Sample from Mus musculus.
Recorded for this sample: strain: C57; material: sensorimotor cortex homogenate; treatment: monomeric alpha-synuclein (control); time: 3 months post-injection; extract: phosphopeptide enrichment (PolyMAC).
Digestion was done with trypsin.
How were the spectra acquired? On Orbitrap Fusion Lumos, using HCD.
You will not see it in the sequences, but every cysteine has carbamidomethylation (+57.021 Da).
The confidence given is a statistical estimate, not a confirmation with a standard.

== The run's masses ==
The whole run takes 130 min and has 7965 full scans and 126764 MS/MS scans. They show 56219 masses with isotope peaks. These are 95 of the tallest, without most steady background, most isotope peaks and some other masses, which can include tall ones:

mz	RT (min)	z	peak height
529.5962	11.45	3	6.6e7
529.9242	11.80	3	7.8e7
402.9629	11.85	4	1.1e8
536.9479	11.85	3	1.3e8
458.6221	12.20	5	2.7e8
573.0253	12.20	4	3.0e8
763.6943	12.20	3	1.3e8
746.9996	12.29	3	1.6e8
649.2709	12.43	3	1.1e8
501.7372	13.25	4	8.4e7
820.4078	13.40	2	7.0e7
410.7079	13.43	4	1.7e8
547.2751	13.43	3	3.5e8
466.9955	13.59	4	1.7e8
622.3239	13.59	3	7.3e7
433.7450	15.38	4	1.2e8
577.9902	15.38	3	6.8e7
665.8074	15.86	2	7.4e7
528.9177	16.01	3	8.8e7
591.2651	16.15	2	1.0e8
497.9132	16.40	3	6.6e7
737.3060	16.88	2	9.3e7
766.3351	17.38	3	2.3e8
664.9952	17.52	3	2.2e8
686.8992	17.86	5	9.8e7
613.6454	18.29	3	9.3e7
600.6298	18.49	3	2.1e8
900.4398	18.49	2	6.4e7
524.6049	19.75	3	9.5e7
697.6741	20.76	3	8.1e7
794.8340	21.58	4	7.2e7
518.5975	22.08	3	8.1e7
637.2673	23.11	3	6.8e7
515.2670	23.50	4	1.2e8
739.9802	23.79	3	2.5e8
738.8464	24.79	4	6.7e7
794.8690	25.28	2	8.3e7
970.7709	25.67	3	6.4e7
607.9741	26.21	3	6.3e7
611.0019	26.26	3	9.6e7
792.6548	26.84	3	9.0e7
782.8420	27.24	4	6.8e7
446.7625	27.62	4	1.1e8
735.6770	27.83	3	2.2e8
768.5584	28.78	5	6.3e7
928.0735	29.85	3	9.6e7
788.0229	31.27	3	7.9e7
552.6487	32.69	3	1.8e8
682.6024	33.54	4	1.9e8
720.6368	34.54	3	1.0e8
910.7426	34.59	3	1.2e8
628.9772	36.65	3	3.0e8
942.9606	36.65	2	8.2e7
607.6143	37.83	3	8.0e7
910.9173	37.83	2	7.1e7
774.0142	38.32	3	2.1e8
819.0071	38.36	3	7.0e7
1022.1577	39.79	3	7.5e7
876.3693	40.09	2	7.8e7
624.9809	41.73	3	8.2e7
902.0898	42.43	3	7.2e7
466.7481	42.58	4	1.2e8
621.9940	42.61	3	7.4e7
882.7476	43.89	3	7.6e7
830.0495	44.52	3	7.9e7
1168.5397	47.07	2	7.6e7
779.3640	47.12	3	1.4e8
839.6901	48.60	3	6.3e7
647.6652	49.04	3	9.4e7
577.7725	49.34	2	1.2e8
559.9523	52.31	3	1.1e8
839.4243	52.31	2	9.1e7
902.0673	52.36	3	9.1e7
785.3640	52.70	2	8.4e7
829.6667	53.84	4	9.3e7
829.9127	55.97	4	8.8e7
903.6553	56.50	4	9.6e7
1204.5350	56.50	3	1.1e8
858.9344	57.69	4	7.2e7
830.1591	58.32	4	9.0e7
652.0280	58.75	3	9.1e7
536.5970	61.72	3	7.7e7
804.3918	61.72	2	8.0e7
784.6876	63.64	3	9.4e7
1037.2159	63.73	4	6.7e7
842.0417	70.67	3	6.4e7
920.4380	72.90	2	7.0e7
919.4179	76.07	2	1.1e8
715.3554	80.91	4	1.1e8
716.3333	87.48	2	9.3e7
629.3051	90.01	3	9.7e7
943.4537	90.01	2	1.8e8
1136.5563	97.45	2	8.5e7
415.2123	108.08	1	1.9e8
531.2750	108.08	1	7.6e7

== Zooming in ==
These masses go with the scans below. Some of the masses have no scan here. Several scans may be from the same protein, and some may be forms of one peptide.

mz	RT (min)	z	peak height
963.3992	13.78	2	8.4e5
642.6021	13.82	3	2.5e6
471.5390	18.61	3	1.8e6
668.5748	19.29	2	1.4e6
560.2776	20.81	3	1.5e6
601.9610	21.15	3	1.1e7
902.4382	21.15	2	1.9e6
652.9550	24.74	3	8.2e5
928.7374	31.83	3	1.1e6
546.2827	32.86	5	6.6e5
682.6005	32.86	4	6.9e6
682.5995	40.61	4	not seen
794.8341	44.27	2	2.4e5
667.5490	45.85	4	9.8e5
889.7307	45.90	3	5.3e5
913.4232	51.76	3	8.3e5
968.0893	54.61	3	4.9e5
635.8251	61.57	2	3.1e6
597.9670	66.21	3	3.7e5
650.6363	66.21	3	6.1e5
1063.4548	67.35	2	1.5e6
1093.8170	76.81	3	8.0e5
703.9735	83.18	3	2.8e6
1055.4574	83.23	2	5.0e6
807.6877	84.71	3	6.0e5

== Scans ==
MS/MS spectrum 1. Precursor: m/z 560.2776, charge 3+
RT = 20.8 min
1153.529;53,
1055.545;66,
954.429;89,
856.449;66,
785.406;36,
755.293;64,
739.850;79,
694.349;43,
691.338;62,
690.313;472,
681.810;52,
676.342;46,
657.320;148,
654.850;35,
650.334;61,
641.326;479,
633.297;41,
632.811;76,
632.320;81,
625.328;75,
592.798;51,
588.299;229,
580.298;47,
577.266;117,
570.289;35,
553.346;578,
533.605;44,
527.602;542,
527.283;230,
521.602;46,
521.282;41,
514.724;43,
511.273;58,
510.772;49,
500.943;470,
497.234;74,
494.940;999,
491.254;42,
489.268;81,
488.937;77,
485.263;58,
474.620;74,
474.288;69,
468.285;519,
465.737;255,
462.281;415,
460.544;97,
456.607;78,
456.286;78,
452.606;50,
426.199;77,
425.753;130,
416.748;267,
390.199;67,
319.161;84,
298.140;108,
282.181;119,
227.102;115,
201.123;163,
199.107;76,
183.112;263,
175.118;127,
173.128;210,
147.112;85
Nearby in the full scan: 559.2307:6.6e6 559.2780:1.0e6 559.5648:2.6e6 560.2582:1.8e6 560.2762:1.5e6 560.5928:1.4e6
Best hit: VTVPEAQAKS(ph)PTAGDK (0.90)
Source protein: Sodium/potassium/calcium exchanger 2 (Slc24a2, Q8BUN9)
What each peak is: 147.112 y1; 173.128 a2; 183.112 b2-H2O; 201.123 b2; 282.181 b3-H2O; 298.140 internal PEA; 319.161 y3; 390.199 y4; 426.199 internal PEAQ; 460.544 y13^3; 497.234 internal PEAQA; 570.289 y6-H2O; 577.266 y11^2; 588.299 y6; 592.798 y12-H3PO4^2; 625.328 internal PEAQAK; 641.326 y13-H3PO4^2; 657.320 y7-H3PO4; 690.313 y13^2; 739.850 y14^2; 755.293 y7; 785.406 y8-H3PO4; 856.449 y9-H3PO4; 954.429 y9; 1055.545 y11-H3PO4; 1153.529 y11

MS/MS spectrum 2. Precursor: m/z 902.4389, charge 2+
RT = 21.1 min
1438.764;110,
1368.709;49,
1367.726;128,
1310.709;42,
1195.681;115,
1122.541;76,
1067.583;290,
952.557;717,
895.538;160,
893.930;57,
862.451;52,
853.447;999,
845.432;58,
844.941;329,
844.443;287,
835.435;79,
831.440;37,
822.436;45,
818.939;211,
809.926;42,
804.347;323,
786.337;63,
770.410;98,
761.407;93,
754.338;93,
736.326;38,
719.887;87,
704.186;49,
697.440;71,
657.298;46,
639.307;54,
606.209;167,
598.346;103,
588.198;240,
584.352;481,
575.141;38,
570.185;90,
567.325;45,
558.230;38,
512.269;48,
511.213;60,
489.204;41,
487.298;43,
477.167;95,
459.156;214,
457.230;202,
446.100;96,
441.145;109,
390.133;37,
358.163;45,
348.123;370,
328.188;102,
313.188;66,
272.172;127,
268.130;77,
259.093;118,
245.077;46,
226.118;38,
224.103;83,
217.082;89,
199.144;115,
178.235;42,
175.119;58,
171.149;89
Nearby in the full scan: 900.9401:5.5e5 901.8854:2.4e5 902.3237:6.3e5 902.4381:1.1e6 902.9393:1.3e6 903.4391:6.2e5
Best hit: S(ph)PTAGDKDGPTLPSKPR (0.98)
Source protein: Sodium/potassium/calcium exchanger 2 (Slc24a2, Q8BUN9)
What each peak is: 175.119 y1; 268.130 b3-H3PO4; 272.172 y2; 313.188 internal PSK; 487.298 y4; 511.213 b6-H3PO4; 567.325 y5-NH3; 584.352 y5; 598.346 y11^2; 639.307 b7-H3PO4; 697.440 y6; 719.887 y14^2; 754.338 b8-H3PO4; 761.407 y15-H2O^2; 770.410 y15^2; 809.926 y16-H2O^2; 818.939 y16^2; 853.447 prec-H3PO4^2; 893.930 prec-NH3^2; 895.538 y8; 952.557 y9; 1067.583 y10; 1122.541 b12-H3PO4; 1195.681 y11; 1310.709 y12; 1367.726 y13; 1438.764 y14

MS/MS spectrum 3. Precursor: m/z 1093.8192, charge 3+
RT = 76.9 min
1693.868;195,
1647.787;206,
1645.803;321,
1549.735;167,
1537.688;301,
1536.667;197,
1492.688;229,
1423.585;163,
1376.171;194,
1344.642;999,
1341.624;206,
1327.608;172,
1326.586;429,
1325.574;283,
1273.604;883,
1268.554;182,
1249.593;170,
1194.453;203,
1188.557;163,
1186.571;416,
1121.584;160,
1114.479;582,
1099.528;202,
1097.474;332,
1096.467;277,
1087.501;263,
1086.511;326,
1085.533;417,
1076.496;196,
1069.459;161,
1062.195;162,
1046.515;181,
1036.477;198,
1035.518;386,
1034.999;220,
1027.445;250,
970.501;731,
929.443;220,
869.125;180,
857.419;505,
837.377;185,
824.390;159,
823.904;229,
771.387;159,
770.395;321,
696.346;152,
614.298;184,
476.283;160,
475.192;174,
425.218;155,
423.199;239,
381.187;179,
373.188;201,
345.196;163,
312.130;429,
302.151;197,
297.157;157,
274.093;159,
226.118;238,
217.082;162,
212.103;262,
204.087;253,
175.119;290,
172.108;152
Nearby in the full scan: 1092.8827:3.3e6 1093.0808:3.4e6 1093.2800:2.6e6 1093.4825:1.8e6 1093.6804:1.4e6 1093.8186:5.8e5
Best hit: GSSEAS(ph)PSRDASPGGPGGPGFASTDISMYTLSR (0.65); GSS(ph)EASPSRDASPGGPGGPGFASTDISMYTLSR (0.15); GS(ph)SEASPSRDASPGGPGGPGFASTDISMYTLSR (0.05); none of these (0.15)
Too few site-determining ions to place the modification firmly.
Source protein: Voltage-dependent calcium channel gamma-8 subunit (Cacng8, Q8VHW2)
What each peak is (top candidate): 175.119 y1; 212.103 internal PGG; 217.082 internal SE; 302.151 internal PGF; 373.188 internal PGFA; 423.199 internal PGGPGG; 476.283 y4; 770.395 y6; 857.419 y7; 970.501 y8; 1027.445 b11-H3PO4; 1085.533 y9; 1114.479 b12-H3PO4; 1186.571 y10; 1194.453 b12-H2O; 1268.554 b14-H3PO4; 1273.604 y11; 1325.574 b15-H3PO4; 1326.586 b15-H3PO4+i; 1327.608 y12-NH3; 1344.642 y12; 1536.667 b18-H3PO4; 1645.803 y15

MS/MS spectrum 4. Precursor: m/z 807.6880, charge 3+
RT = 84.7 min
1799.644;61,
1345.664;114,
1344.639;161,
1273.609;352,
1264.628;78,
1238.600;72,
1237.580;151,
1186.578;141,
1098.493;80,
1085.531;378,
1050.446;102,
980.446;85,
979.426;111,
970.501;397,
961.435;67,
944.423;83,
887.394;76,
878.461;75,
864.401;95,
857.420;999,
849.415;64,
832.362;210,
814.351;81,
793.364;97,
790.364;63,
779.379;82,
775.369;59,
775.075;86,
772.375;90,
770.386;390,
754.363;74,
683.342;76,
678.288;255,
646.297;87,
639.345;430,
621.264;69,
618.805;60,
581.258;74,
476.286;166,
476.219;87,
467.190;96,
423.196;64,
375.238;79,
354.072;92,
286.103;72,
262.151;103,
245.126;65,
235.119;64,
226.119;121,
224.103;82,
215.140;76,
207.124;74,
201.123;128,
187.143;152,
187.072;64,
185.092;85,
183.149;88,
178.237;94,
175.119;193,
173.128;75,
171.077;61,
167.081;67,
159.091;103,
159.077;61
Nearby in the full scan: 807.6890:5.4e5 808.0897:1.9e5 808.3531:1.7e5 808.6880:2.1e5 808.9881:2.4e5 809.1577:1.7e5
Best hit: DAS(ph)PGGPGGPGFASTDISMYTLSR (0.99)
Source protein: Voltage-dependent calcium channel gamma-8 subunit (Cacng8, Q8VHW2)
What each peak is: 159.077 a2; 173.128 internal IS-CO; 175.119 y1; 187.072 b2; 187.143 internal TL-CO; 201.123 internal IS; 215.140 internal TL; 245.126 y2-NH3; 262.151 y2; 354.072 b3; 375.238 y3; 423.196 internal PGGPGG; 467.190 b6-H3PO4; 476.286 y4; 621.264 b8-H3PO4; 639.345 y5; 678.288 b9-H3PO4; 770.386 y6; 832.362 b11-H3PO4; 857.420 y7; 970.501 y8; 979.426 b12-H3PO4; 1085.531 y9; 1186.578 y10; 1273.609 y11; 1344.639 y12

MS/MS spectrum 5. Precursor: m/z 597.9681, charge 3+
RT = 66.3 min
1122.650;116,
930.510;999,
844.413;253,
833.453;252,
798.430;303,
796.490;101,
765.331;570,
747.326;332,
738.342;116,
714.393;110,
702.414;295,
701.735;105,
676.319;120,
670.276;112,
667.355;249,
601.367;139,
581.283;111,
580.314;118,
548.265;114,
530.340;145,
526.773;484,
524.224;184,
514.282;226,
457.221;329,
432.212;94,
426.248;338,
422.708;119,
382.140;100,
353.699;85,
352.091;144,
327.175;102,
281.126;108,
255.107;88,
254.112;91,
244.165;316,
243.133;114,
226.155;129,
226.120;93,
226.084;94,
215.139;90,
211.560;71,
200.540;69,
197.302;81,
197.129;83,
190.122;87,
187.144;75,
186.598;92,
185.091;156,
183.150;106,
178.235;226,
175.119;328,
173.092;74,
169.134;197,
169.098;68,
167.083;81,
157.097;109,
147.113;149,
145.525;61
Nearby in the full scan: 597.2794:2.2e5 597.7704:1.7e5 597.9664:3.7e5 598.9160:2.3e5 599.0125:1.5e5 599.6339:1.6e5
Best hit: RS(ph)TVPSGPPMTAILER (0.70); RST(ph)VPSGPPMTAILER (0.30)
Too few site-determining ions to place the modification firmly.
Source protein: Myotubularin-related protein 5 (Sbf1, Q6ZPE2)
What each peak is (top candidate): 157.097 internal PS-CO; 167.083 internal PS-H2O; 169.134 internal VP-CO; 173.092 internal TA; 175.119 y1; 185.091 internal PS; 197.129 internal VP; 215.139 internal LE-CO; 243.133 internal LE; 327.175 b3-H3PO4; 426.248 b4-H3PO4; 514.282 y9^2; 524.224 b4; 601.367 y5; 667.355 b7-H3PO4; 702.414 y6; 747.326 b7-H2O; 765.331 b7; 833.453 y7; 930.510 y8

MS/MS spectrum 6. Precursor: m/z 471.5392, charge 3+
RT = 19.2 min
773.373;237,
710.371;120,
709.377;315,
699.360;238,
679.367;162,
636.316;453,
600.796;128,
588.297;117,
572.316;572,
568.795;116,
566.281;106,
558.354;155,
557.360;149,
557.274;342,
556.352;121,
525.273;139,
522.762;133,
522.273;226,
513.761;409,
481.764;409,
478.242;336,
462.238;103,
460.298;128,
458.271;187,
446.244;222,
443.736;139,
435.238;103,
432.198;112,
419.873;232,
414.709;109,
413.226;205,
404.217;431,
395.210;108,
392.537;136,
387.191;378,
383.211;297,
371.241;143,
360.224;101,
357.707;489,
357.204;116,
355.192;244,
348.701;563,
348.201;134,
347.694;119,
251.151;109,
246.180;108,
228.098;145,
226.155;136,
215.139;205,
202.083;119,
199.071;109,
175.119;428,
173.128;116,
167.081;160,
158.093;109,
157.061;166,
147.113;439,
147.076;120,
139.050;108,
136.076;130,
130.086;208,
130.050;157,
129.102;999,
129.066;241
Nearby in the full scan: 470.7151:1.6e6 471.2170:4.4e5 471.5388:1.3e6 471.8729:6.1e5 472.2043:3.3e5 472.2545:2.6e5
Best hit: GGSSAS(ph)LHNSLM(ox)R (0.95)
Source protein: Sodium/potassium/calcium exchanger 2 (Slc24a2, Q8BUN9)
What each peak is: 158.093 y1-NH3; 175.119 y1; 202.083 b3; 355.192 y6-CH4SO^2; 371.241 y3-CH4SO; 387.191 y6^2; 435.238 y3; 443.736 y7^2; 458.271 y4-CH4SO; 478.242 y8-H3PO4^2; 513.761 y9-H3PO4^2; 522.273 y4; 557.274 y10-H3PO4^2; 572.316 y5-CH4SO; 600.796 y11-H3PO4^2; 636.316 y5; 709.377 y6-CH4SO; 773.373 y6

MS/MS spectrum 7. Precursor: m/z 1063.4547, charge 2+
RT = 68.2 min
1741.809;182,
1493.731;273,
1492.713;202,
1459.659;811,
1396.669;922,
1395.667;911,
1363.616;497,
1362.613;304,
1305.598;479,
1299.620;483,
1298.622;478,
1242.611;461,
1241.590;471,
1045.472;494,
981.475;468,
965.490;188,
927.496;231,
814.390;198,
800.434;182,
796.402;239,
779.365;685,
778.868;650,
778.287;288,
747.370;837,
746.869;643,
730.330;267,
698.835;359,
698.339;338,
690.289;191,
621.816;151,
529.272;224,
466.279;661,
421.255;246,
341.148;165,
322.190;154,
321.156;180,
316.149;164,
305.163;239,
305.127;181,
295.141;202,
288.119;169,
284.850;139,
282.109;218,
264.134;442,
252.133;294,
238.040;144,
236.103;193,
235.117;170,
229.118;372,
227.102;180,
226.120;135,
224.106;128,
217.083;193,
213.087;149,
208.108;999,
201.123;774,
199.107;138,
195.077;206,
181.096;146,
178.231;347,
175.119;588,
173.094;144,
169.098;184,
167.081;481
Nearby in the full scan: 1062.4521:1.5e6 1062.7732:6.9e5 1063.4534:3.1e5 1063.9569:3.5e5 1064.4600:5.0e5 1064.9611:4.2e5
Best hit: DLSSS(ph)PPGPYGQEM(ox)YVFR (0.65); DLSS(ph)SPPGPYGQEM(ox)YVFR (0.30)
Too few site-determining ions to place the modification firmly.
Source protein: 5'-AMP-activated protein kinase subunit beta-2 (Prkab2, Q6PAM0)
What each peak is (top candidate): 175.119 y1; 201.123 a2; 229.118 b2; 252.133 internal PPG; 305.163 y2-NH3; 316.149 b3; 322.190 y2; 421.255 y3; 698.339 y12-CH4SO^2; 698.835 y12-CH4SO^2+i; 730.330 y12^2; 746.869 y13-CH4SO^2; 747.370 y13-CH4SO^2+i; 778.868 y13^2; 779.365 y13^2+i; 796.402 y6-CH4SO; 981.475 y8-CH4SO; 1045.472 y8; 1241.590 y10-CH4SO; 1298.622 y11-CH4SO; 1299.620 y11-CH4SO+i; 1305.598 y10; 1362.613 y11; 1363.616 y11+i; 1395.667 y12-CH4SO; 1396.669 y12-CH4SO+i; 1459.659 y12; 1492.713 y13-CH4SO

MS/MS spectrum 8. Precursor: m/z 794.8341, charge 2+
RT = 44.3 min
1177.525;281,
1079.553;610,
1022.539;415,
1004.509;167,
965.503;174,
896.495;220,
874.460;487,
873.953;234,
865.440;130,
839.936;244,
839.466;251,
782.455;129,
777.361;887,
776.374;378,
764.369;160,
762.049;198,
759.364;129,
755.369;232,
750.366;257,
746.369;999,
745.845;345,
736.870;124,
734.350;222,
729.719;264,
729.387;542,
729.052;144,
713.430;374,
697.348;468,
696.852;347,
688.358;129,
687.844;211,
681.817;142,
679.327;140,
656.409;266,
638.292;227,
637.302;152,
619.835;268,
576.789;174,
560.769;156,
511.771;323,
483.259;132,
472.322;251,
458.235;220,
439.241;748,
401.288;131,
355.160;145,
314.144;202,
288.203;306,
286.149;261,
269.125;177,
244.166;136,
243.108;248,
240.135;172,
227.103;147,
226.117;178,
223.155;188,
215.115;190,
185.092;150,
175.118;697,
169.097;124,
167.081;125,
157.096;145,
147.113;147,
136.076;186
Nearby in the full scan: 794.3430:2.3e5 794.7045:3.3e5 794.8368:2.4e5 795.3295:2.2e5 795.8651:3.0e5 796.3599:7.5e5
Best hit: AGGGAGGS(ph)GGS(ph)GPSAILR (0.99)
Source protein: Voltage-dependent calcium channel gamma-8 subunit (Cacng8, Q8VHW2)
What each peak is: 175.118 y1; 215.115 a4; 243.108 b4; 286.149 a5; 288.203 y2; 314.144 b5; 401.288 y3; 472.322 y4; 656.409 y6; 681.817 y16-H3PO4^2; 713.430 y7; 745.845 prec-H3PO4^2; 782.455 y8-H3PO4; 839.466 y9-H3PO4; 896.495 y10-H3PO4; 1177.525 y13-H3PO4

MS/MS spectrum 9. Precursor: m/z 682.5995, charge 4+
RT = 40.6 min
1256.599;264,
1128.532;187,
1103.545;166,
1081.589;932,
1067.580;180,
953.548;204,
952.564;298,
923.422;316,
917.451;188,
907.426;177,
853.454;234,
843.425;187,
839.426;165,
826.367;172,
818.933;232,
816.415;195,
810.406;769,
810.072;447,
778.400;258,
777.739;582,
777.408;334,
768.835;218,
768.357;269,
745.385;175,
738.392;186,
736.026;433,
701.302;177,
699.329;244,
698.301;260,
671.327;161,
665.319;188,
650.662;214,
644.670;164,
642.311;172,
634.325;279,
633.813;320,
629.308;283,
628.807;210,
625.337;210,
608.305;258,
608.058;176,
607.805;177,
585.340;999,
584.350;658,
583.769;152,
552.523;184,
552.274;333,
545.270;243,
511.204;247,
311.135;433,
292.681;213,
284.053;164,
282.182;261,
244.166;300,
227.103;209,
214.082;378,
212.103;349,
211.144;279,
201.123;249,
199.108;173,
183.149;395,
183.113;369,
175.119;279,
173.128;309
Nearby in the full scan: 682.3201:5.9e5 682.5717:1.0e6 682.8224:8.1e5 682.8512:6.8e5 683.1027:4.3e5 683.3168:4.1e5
Against scan 2, this peptide measures about 923.51 Da heavier. Recurring here: scan 2's y1, y5, y9, y10 and y16^2.
Best hit: VTVPEAQAKS(ph)PTAGDKDGPTLPSKPR (0.85); VTVPEAQAKSPT(ph)AGDKDGPTLPSKPR (0.05)
Too few site-determining ions to place the modification firmly.
Source protein: Sodium/potassium/calcium exchanger 2 (Slc24a2, Q8BUN9)
What each peak is (top candidate): 173.128 a2; 175.119 y1; 183.113 b2-H2O; 201.123 b2; 282.182 b3-H2O; 292.681 y5^2; 584.350 y5; 607.805 y23^4; 608.058 y23^4+i; 608.305 y23^4+2i; 644.670 y18^3; 778.400 b8-H2O; 810.072 y23^3; 810.406 y23^3+i; 818.933 y16^2; 839.426 b17-H3PO4^2; 853.454 y17-H3PO4^2; 952.564 y9; 1067.580 y10

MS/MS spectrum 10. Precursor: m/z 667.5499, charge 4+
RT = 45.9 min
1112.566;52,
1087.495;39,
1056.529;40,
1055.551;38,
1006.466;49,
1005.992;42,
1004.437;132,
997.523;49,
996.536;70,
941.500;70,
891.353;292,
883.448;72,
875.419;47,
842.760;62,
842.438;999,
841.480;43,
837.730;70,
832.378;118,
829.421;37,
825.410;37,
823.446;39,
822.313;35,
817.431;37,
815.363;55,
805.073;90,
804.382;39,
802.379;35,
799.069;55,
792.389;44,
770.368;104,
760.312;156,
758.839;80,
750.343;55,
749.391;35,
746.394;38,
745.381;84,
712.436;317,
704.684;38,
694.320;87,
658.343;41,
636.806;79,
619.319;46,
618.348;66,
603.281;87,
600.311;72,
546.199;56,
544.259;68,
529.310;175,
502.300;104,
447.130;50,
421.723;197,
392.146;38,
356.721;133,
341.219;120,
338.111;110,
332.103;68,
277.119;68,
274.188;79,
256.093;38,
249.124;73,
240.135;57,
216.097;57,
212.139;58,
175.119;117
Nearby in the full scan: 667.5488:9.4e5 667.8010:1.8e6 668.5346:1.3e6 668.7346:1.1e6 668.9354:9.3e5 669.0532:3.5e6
Best hit: DSAQKDDMIFEDCGNVPSEPKER (0.99)
Source protein: Sodium/potassium-transporting ATPase subunit beta-1 (Atp1b1, P14094)
What each peak is: 175.119 y1; 249.124 internal FE-CO; 256.093 b3-H2O; 277.119 internal FE; 332.103 internal CGN; 392.146 internal FED; 421.723 y7^2; 447.130 internal DCGN; 529.310 y4; 636.806 y11^2; 694.320 y12^2; 745.381 y6; 758.839 y13^2; 760.312 b7; 825.410 y7-NH3; 832.378 y14^2; 842.438 y7; 891.353 b8; 941.500 y8; 1004.437 b9; 1055.551 y9; 1112.566 y10

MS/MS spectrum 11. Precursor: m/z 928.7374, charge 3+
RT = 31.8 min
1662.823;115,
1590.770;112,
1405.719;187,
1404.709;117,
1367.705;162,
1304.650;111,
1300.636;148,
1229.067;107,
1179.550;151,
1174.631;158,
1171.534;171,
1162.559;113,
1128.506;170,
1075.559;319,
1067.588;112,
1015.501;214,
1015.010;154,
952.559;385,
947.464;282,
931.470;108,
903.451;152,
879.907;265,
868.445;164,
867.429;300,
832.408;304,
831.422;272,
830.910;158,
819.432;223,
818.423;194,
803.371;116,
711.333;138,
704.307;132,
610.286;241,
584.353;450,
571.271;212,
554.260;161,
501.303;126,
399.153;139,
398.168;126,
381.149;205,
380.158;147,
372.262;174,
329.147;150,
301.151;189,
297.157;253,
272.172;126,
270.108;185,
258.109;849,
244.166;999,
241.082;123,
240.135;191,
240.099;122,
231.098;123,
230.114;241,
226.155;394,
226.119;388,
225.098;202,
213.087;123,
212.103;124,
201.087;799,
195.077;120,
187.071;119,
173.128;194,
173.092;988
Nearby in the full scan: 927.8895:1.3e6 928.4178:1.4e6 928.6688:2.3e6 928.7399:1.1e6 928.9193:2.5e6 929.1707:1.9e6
Against scan 2, this peptide measures about 980.33 Da heavier. Shared peaks include that scan's y2, y5, y9 and y10.
Best hit: TQN(deam)SCMEES(ph)PTAGDKDGPTLPSKPR (0.60); TQNSCMEES(ph)PTAGDKDGPTLPSKPR via the M+1 peak (0.20); TQNS(ph)CMEESPTAGDKDGPTLPSKPR via the M+1 peak (0.05); TQNSCMEESPT(ph)AGDKDGPTLPSKPR via the M+1 peak (0.05)
Source protein: a variant or close relative of Sodium/potassium/calcium exchanger 2 (Slc24a2, Q8BUN9)
What each peak is (top candidate): 212.103 b2-H2O; 213.087 b2-NH3; 230.114 b2; 272.172 y2; 584.353 y5; 952.559 y9; 1067.588 y10; 1171.534 y22-H3PO4^2; 1229.067 y23-H3PO4^2

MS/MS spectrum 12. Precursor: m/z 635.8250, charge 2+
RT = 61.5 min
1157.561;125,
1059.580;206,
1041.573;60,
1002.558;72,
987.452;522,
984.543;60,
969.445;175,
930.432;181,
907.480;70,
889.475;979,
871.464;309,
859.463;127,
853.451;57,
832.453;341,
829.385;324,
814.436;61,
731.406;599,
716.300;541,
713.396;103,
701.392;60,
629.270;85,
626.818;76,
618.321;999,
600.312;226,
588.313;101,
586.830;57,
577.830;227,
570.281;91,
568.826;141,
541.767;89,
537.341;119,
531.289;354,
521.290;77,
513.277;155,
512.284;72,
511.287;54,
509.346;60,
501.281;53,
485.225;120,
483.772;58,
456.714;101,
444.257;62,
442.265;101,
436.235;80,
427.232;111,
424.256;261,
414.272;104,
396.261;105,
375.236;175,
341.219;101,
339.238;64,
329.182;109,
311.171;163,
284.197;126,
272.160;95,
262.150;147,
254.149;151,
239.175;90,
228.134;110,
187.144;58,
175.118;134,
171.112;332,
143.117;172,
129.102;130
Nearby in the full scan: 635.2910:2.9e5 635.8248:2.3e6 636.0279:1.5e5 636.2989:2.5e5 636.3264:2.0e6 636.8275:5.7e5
Best hit: LGLGTLSSS(ph)LSR (0.90); LGLGTLSS(ph)SLSR (0.05)
Too few site-determining ions to place the modification firmly.
Source protein: Myotubularin-related protein 5 (Sbf1, Q6ZPE2)
What each peak is (top candidate): 143.117 a2; 171.112 b2; 175.118 y1; 228.134 internal GLG; 254.149 internal LGT-H2O; 262.150 y2; 272.160 internal LGT; 284.197 b3; 329.182 internal GLGT; 341.219 b4; 375.236 y3; 414.272 a5; 424.256 b5-H2O; 442.265 b5; 444.257 y4-H3PO4; 456.714 y8-H2O^2; 485.225 y9-H2O^2; 531.289 y5-H3PO4; 537.341 b6-H2O; 541.767 y10-H2O^2; 570.281 y11-H2O^2; 586.830 prec-H3PO4^2; 618.321 y6-H3PO4; 626.818 prec-H2O^2; 629.270 y5; 716.300 y6; 731.406 y7-H3PO4; 829.385 y7; 832.453 y8-H3PO4; 889.475 y9-H3PO4; 930.432 y8; 969.445 y9-H2O; 987.452 y9; 1002.558 y10-H3PO4; 1059.580 y11-H3PO4; 1157.561 y11

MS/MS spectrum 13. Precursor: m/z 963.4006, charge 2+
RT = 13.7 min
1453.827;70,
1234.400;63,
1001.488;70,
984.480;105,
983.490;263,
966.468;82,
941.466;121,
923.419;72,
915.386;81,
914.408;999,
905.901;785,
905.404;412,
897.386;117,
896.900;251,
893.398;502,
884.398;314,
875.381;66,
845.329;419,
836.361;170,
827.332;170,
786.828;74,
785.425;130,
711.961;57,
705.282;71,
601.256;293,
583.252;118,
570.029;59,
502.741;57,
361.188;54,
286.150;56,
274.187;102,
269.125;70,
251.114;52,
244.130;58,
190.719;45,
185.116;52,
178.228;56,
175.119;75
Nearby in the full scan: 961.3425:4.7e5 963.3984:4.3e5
Best hit: EREADEDS(ph)EPEREVR (0.90)
Source protein: Ubiquitin carboxyl-terminal hydrolase 39 (Usp39, Q3TIX9)
What each peak is: 175.119 y1; 269.125 b2-NH3; 274.187 y2; 286.150 b2; 583.252 b5-H2O; 601.256 b5; 785.425 y6; 845.329 b7; 914.408 prec-H3PO4^2; 983.490 y8-H3PO4

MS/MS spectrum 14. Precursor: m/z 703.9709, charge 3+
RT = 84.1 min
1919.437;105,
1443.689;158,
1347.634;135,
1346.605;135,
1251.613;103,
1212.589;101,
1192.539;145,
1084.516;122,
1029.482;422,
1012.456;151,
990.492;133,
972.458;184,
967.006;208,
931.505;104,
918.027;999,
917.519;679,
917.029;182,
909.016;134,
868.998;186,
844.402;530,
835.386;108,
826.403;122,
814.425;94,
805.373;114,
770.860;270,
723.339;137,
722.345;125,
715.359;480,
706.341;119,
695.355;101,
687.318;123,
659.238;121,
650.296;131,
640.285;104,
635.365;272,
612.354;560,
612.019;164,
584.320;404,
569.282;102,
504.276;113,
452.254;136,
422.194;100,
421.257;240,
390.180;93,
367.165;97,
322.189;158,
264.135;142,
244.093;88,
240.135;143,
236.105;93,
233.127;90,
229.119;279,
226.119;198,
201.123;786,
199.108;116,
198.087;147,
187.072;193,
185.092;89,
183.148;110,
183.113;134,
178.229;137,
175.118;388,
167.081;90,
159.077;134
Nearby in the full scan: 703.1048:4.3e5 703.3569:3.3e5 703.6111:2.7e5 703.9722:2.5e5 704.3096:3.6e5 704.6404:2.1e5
Best hit: DLSSS(ph)PPGPYGQEMYVFR (0.85); DLS(ph)SSPPGPYGQEMYVFR (0.05); DLSS(ph)SPPGPYGQEMYVFR (0.05)
Too few site-determining ions to place the modification firmly.
Source protein: 5'-AMP-activated protein kinase subunit beta-2 (Prkab2, Q6PAM0)
What each peak is (top candidate): 175.118 y1; 201.123 a2; 229.119 b2; 322.189 y2; 421.257 y3; 584.320 y4; 715.359 y5; 722.345 y12^2; 723.339 b8-H3PO4; 770.860 y13^2; 805.373 y14-H3PO4^2; 826.403 y6-H2O; 844.402 y6; 972.458 y7; 1012.456 y8-NH3; 1029.482 y8; 1192.539 y9; 1346.605 y11; 1443.689 y12

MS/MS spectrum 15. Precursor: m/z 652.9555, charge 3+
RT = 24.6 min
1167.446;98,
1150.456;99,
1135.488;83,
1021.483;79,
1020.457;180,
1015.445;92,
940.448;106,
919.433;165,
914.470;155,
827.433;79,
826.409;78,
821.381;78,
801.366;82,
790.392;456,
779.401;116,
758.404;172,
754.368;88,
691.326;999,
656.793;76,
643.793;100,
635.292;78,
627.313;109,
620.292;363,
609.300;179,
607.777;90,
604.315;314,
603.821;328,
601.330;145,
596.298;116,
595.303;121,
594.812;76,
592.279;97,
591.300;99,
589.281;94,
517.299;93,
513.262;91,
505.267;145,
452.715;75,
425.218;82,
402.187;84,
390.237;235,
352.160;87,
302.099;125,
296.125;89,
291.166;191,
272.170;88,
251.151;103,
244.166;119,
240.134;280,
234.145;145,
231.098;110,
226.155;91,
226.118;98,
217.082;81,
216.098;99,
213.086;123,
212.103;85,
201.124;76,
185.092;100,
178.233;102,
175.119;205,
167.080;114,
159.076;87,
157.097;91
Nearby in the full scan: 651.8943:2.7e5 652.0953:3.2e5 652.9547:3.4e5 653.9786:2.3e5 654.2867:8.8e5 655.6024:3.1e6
Best hit: EKGQTT(ph)PDTEVADDVGSK (0.70); EKGQT(ph)TPDTEVADDVGSK (0.25); EKGQTTPDT(ph)EVADDVGSK (0.05)
Too few site-determining ions to place the modification firmly.
Source protein: Dystrophin-related protein 2 (Drp2, Q05AA6)
What each peak is (top candidate): 234.145 y2; 240.134 b2-H2O; 291.166 y3; 302.099 internal ADD; 390.237 y4; 425.218 b4-H2O; 505.267 y5; 607.777 y12-H2O^2; 620.292 y6; 627.313 b6-H3PO4; 691.326 y7; 790.392 y8; 801.366 y16-H3PO4^2; 919.433 y9; 940.448 b9-H3PO4; 1167.446 b10

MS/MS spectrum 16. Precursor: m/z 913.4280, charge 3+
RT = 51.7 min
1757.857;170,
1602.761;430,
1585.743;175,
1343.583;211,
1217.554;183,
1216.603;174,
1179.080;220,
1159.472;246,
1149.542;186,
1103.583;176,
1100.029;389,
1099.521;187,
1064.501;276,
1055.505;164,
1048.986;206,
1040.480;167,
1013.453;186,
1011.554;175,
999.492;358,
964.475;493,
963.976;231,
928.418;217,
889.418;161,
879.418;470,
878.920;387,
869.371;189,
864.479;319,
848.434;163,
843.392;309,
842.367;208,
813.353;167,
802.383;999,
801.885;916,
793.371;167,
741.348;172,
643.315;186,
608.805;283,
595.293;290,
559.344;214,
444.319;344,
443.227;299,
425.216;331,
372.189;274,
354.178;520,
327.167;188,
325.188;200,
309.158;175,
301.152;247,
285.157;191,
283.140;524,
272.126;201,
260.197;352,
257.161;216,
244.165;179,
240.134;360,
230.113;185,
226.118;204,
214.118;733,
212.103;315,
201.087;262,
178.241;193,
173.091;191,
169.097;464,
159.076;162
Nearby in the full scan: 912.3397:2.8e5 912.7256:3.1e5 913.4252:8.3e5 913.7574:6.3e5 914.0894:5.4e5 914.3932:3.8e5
Best hit: AAAASAAEAGIAT(ph)PGTEGERDSDDALLK (0.90)
Source protein: a variant or close relative of 26S proteasome non-ATPase regulatory subunit 4 (Psmd4, O35226)
What each peak is: 212.103 internal AAS-H2O; 214.118 b3; 230.113 internal AAS; 257.161 a4; 260.197 y2; 272.126 internal AAE; 285.157 b4; 301.152 internal AAAS; 354.178 b5-H2O; 372.189 b5; 425.216 b6-H2O; 443.227 b6; 444.319 y4; 559.344 y5; 643.315 b8; 793.371 y15-NH3^2; 801.885 y15^2; 802.383 y15^2+i; 843.392 y16-H3PO4^2; 878.920 y17-H3PO4^2; 879.418 y17-H3PO4^2+i; 963.976 y19-H3PO4^2; 964.475 y19-H3PO4^2+i; 999.492 y20-H3PO4^2; 1099.521 y22-H3PO4^2; 1100.029 y22-H3PO4^2+i; 1585.743 y15-NH3; 1602.761 y15

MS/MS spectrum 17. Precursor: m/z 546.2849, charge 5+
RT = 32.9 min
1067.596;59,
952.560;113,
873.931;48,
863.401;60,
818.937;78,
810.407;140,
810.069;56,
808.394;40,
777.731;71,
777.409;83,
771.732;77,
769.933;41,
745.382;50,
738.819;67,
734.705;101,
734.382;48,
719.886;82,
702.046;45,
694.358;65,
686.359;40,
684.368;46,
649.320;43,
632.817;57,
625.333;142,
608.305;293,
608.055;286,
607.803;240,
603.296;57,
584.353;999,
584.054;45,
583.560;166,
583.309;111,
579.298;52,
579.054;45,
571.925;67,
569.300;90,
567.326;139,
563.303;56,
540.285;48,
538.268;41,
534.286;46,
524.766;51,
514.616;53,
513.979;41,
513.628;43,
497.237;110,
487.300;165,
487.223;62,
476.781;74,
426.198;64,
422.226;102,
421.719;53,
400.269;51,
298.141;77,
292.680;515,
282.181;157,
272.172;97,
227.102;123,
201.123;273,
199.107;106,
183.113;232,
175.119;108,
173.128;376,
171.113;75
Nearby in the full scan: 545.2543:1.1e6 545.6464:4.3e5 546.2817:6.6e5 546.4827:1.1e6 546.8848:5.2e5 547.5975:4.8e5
Same neutral mass as scan 9, in a different charge state, but 8 min earlier. The peaks in common include that scan's b2, y1, y5, y5^2, y9, y10, y16^2 and y23^3.
Best hit: VTVPEAQAKS(ph)PTAGDKDGPTLPSKPR (0.85); none of these (0.15)
Source protein: Sodium/potassium/calcium exchanger 2 (Slc24a2, Q8BUN9)
What each peak is: 171.113 internal PT-CO; 173.128 a2; 175.119 y1; 183.113 b2-H2O; 199.107 internal PT; 201.123 b2; 227.102 internal PE; 272.172 y2; 282.181 b3-H2O; 292.680 y5^2; 298.141 internal PEA; 400.269 y3; 426.198 internal PEAQ; 476.781 y9^2; 487.300 y4; 497.237 internal PEAQA; 567.326 y5-NH3; 584.353 y5; 625.333 internal PEAQAK; 684.368 y13^2; 719.886 y14^2; 734.705 y21^3; 810.069 y23^3; 810.407 y23^3+i; 818.937 y16^2; 952.560 y9; 1067.596 y10

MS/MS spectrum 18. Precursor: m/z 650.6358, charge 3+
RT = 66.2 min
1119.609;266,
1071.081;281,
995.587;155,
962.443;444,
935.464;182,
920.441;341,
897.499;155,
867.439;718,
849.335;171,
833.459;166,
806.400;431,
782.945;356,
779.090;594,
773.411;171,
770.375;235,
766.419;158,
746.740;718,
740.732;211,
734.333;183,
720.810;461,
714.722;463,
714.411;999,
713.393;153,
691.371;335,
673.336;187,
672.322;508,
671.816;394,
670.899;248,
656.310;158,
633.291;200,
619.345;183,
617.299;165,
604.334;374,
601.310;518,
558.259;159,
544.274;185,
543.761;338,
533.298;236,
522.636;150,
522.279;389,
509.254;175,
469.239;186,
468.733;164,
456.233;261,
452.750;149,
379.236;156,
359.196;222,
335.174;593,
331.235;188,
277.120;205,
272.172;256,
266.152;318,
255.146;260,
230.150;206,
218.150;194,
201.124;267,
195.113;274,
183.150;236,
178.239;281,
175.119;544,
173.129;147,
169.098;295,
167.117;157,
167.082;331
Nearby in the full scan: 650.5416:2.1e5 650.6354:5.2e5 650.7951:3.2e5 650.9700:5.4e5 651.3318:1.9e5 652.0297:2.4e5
Best hit: TKEFLFS(ph)PNDSASDIAK (0.99)
Source protein: Ubiquitin-like protein 3 (Ubl3, Q9Z2M6)
What each peak is: 201.124 y2-NH3; 218.150 y2; 230.150 b2; 331.235 y3; 359.196 b3; 509.254 y10^2; 533.298 y5; 543.761 y11-H3PO4^2; 604.334 y6; 617.299 y12-H3PO4^2; 619.345 b5; 691.371 y7; 766.419 b6; 806.400 y8; 920.441 y9

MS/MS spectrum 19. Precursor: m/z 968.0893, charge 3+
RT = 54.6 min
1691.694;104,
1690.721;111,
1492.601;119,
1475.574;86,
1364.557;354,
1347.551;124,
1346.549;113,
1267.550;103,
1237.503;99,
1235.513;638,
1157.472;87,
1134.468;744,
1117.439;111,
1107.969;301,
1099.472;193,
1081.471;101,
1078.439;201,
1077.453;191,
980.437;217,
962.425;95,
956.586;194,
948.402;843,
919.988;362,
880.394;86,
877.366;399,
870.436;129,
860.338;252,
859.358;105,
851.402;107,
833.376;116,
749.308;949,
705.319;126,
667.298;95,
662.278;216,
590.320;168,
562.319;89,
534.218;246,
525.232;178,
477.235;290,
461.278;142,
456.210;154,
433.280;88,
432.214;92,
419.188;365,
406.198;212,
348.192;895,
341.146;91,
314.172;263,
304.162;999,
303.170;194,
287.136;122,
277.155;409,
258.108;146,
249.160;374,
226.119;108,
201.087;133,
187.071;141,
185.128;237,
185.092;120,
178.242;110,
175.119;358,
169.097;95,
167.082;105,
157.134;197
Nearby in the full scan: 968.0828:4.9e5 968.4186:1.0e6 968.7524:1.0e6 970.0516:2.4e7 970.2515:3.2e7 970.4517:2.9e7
Best hit: ALYLEPSDGVS(ph)PTQETGEAQSQDDER (0.75); ALYLEPS(ph)DGVSPTQETGEAQSQDDER (0.10)
Too few site-determining ions to place the modification firmly.
Source protein: Myotubularin-related protein 5 (Sbf1, Q6ZPE2)
What each peak is (top candidate): 157.134 a2; 167.082 internal PS-H2O; 175.119 y1; 185.092 internal PS; 185.128 b2; 187.071 internal GE; 201.087 internal EA; 249.160 internal LY-CO; 258.108 internal QE; 277.155 internal LY; 287.136 y2-NH3; 304.162 y2; 348.192 b3; 406.198 internal YLE; 419.188 y3; 433.280 a4; 456.210 internal PTQE; 461.278 b4; 534.218 y4; 590.320 b5; 662.278 y5; 749.308 y6; 859.358 y7-H2O; 860.338 y7-NH3; 877.366 y7; 948.402 y8; 1077.453 y9; 1107.969 y21-H3PO4^2; 1117.439 y10-NH3; 1134.468 y10; 1235.513 y11; 1346.549 y12-H2O; 1347.551 y12-H2O+i; 1364.557 y12; 1690.721 y15

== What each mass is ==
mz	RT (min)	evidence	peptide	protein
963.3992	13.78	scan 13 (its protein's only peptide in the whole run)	EREADEDS(ph)EPEREVR	Usp39 (rests on one peptide)
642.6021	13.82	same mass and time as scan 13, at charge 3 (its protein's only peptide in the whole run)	EREADEDS(ph)EPEREVR	Usp39 (rests on one peptide)
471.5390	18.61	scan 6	GGSSAS(ph)LHNSLM(ox)R	Slc24a2
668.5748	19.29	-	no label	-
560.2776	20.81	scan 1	VTVPEAQAKS(ph)PTAGDK	Slc24a2
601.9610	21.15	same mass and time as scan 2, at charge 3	S(ph)PTAGDKDGPTLPSKPR	Slc24a2
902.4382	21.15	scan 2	S(ph)PTAGDKDGPTLPSKPR	Slc24a2
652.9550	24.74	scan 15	EKGQTT(ph)PDTEVADDVGSK (site uncertain)	Drp2
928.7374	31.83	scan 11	TQN(deam)SCMEES(ph)PTAGDKDGPTLPSKPR (modification uncertain)	a variant or close relative of Slc24a2
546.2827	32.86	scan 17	VTVPEAQAKS(ph)PTAGDKDGPTLPSKPR	Slc24a2
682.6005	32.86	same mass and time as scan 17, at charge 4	VTVPEAQAKS(ph)PTAGDKDGPTLPSKPR	Slc24a2
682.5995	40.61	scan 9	VTVPEAQAKS(ph)PTAGDKDGPTLPSKPR (site uncertain)	Slc24a2
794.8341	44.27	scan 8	AGGGAGGS(ph)GGS(ph)GPSAILR	Cacng8
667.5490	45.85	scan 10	DSAQKDDMIFEDCGNVPSEPKER	Atp1b1
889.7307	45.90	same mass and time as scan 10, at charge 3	DSAQKDDMIFEDCGNVPSEPKER	Atp1b1
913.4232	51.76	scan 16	AAAASAAEAGIAT(ph)PGTEGERDSDDALLK	a variant or close relative of Psmd4
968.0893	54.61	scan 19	ALYLEPSDGVS(ph)PTQETGEAQSQDDER (site uncertain)	Sbf1
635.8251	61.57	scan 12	LGLGTLSSS(ph)LSR (site uncertain)	Sbf1
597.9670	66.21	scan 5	RS(ph)TVPSGPPMTAILER (site uncertain)	Sbf1
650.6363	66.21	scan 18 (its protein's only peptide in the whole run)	TKEFLFS(ph)PNDSASDIAK	Ubl3 (rests on one peptide)
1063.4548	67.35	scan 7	DLSSS(ph)PPGPYGQEM(ox)YVFR (site uncertain)	Prkab2
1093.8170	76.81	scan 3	GSSEAS(ph)PSRDASPGGPGGPGFASTDISMYTLSR (site uncertain)	Cacng8
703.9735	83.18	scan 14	DLSSS(ph)PPGPYGQEMYVFR (site uncertain)	Prkab2
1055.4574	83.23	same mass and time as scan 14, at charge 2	DLSSS(ph)PPGPYGQEMYVFR (site uncertain)	Prkab2
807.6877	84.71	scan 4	DAS(ph)PGGPGGPGFASTDISMYTLSR	Cacng8

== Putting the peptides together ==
- Scans 1, 2, 6, 9, 11 and 17: 5 peptides of Sodium/potassium/calcium exchanger 2 (Slc24a2, Q8BUN9) or of its close relatives.
- Scans 3, 4 and 8: 3 peptides of Voltage-dependent calcium channel gamma-8 subunit (Cacng8, Q8VHW2). These scans cover residues 244-261 and 279-311 of its 423 residues.
- Scans 5, 12 and 19: 3 peptides of Myotubularin-related protein 5 (Sbf1, Q6ZPE2). These scans cover residues 536-551, 696-721 and 1133-1144 of its 1867 residues.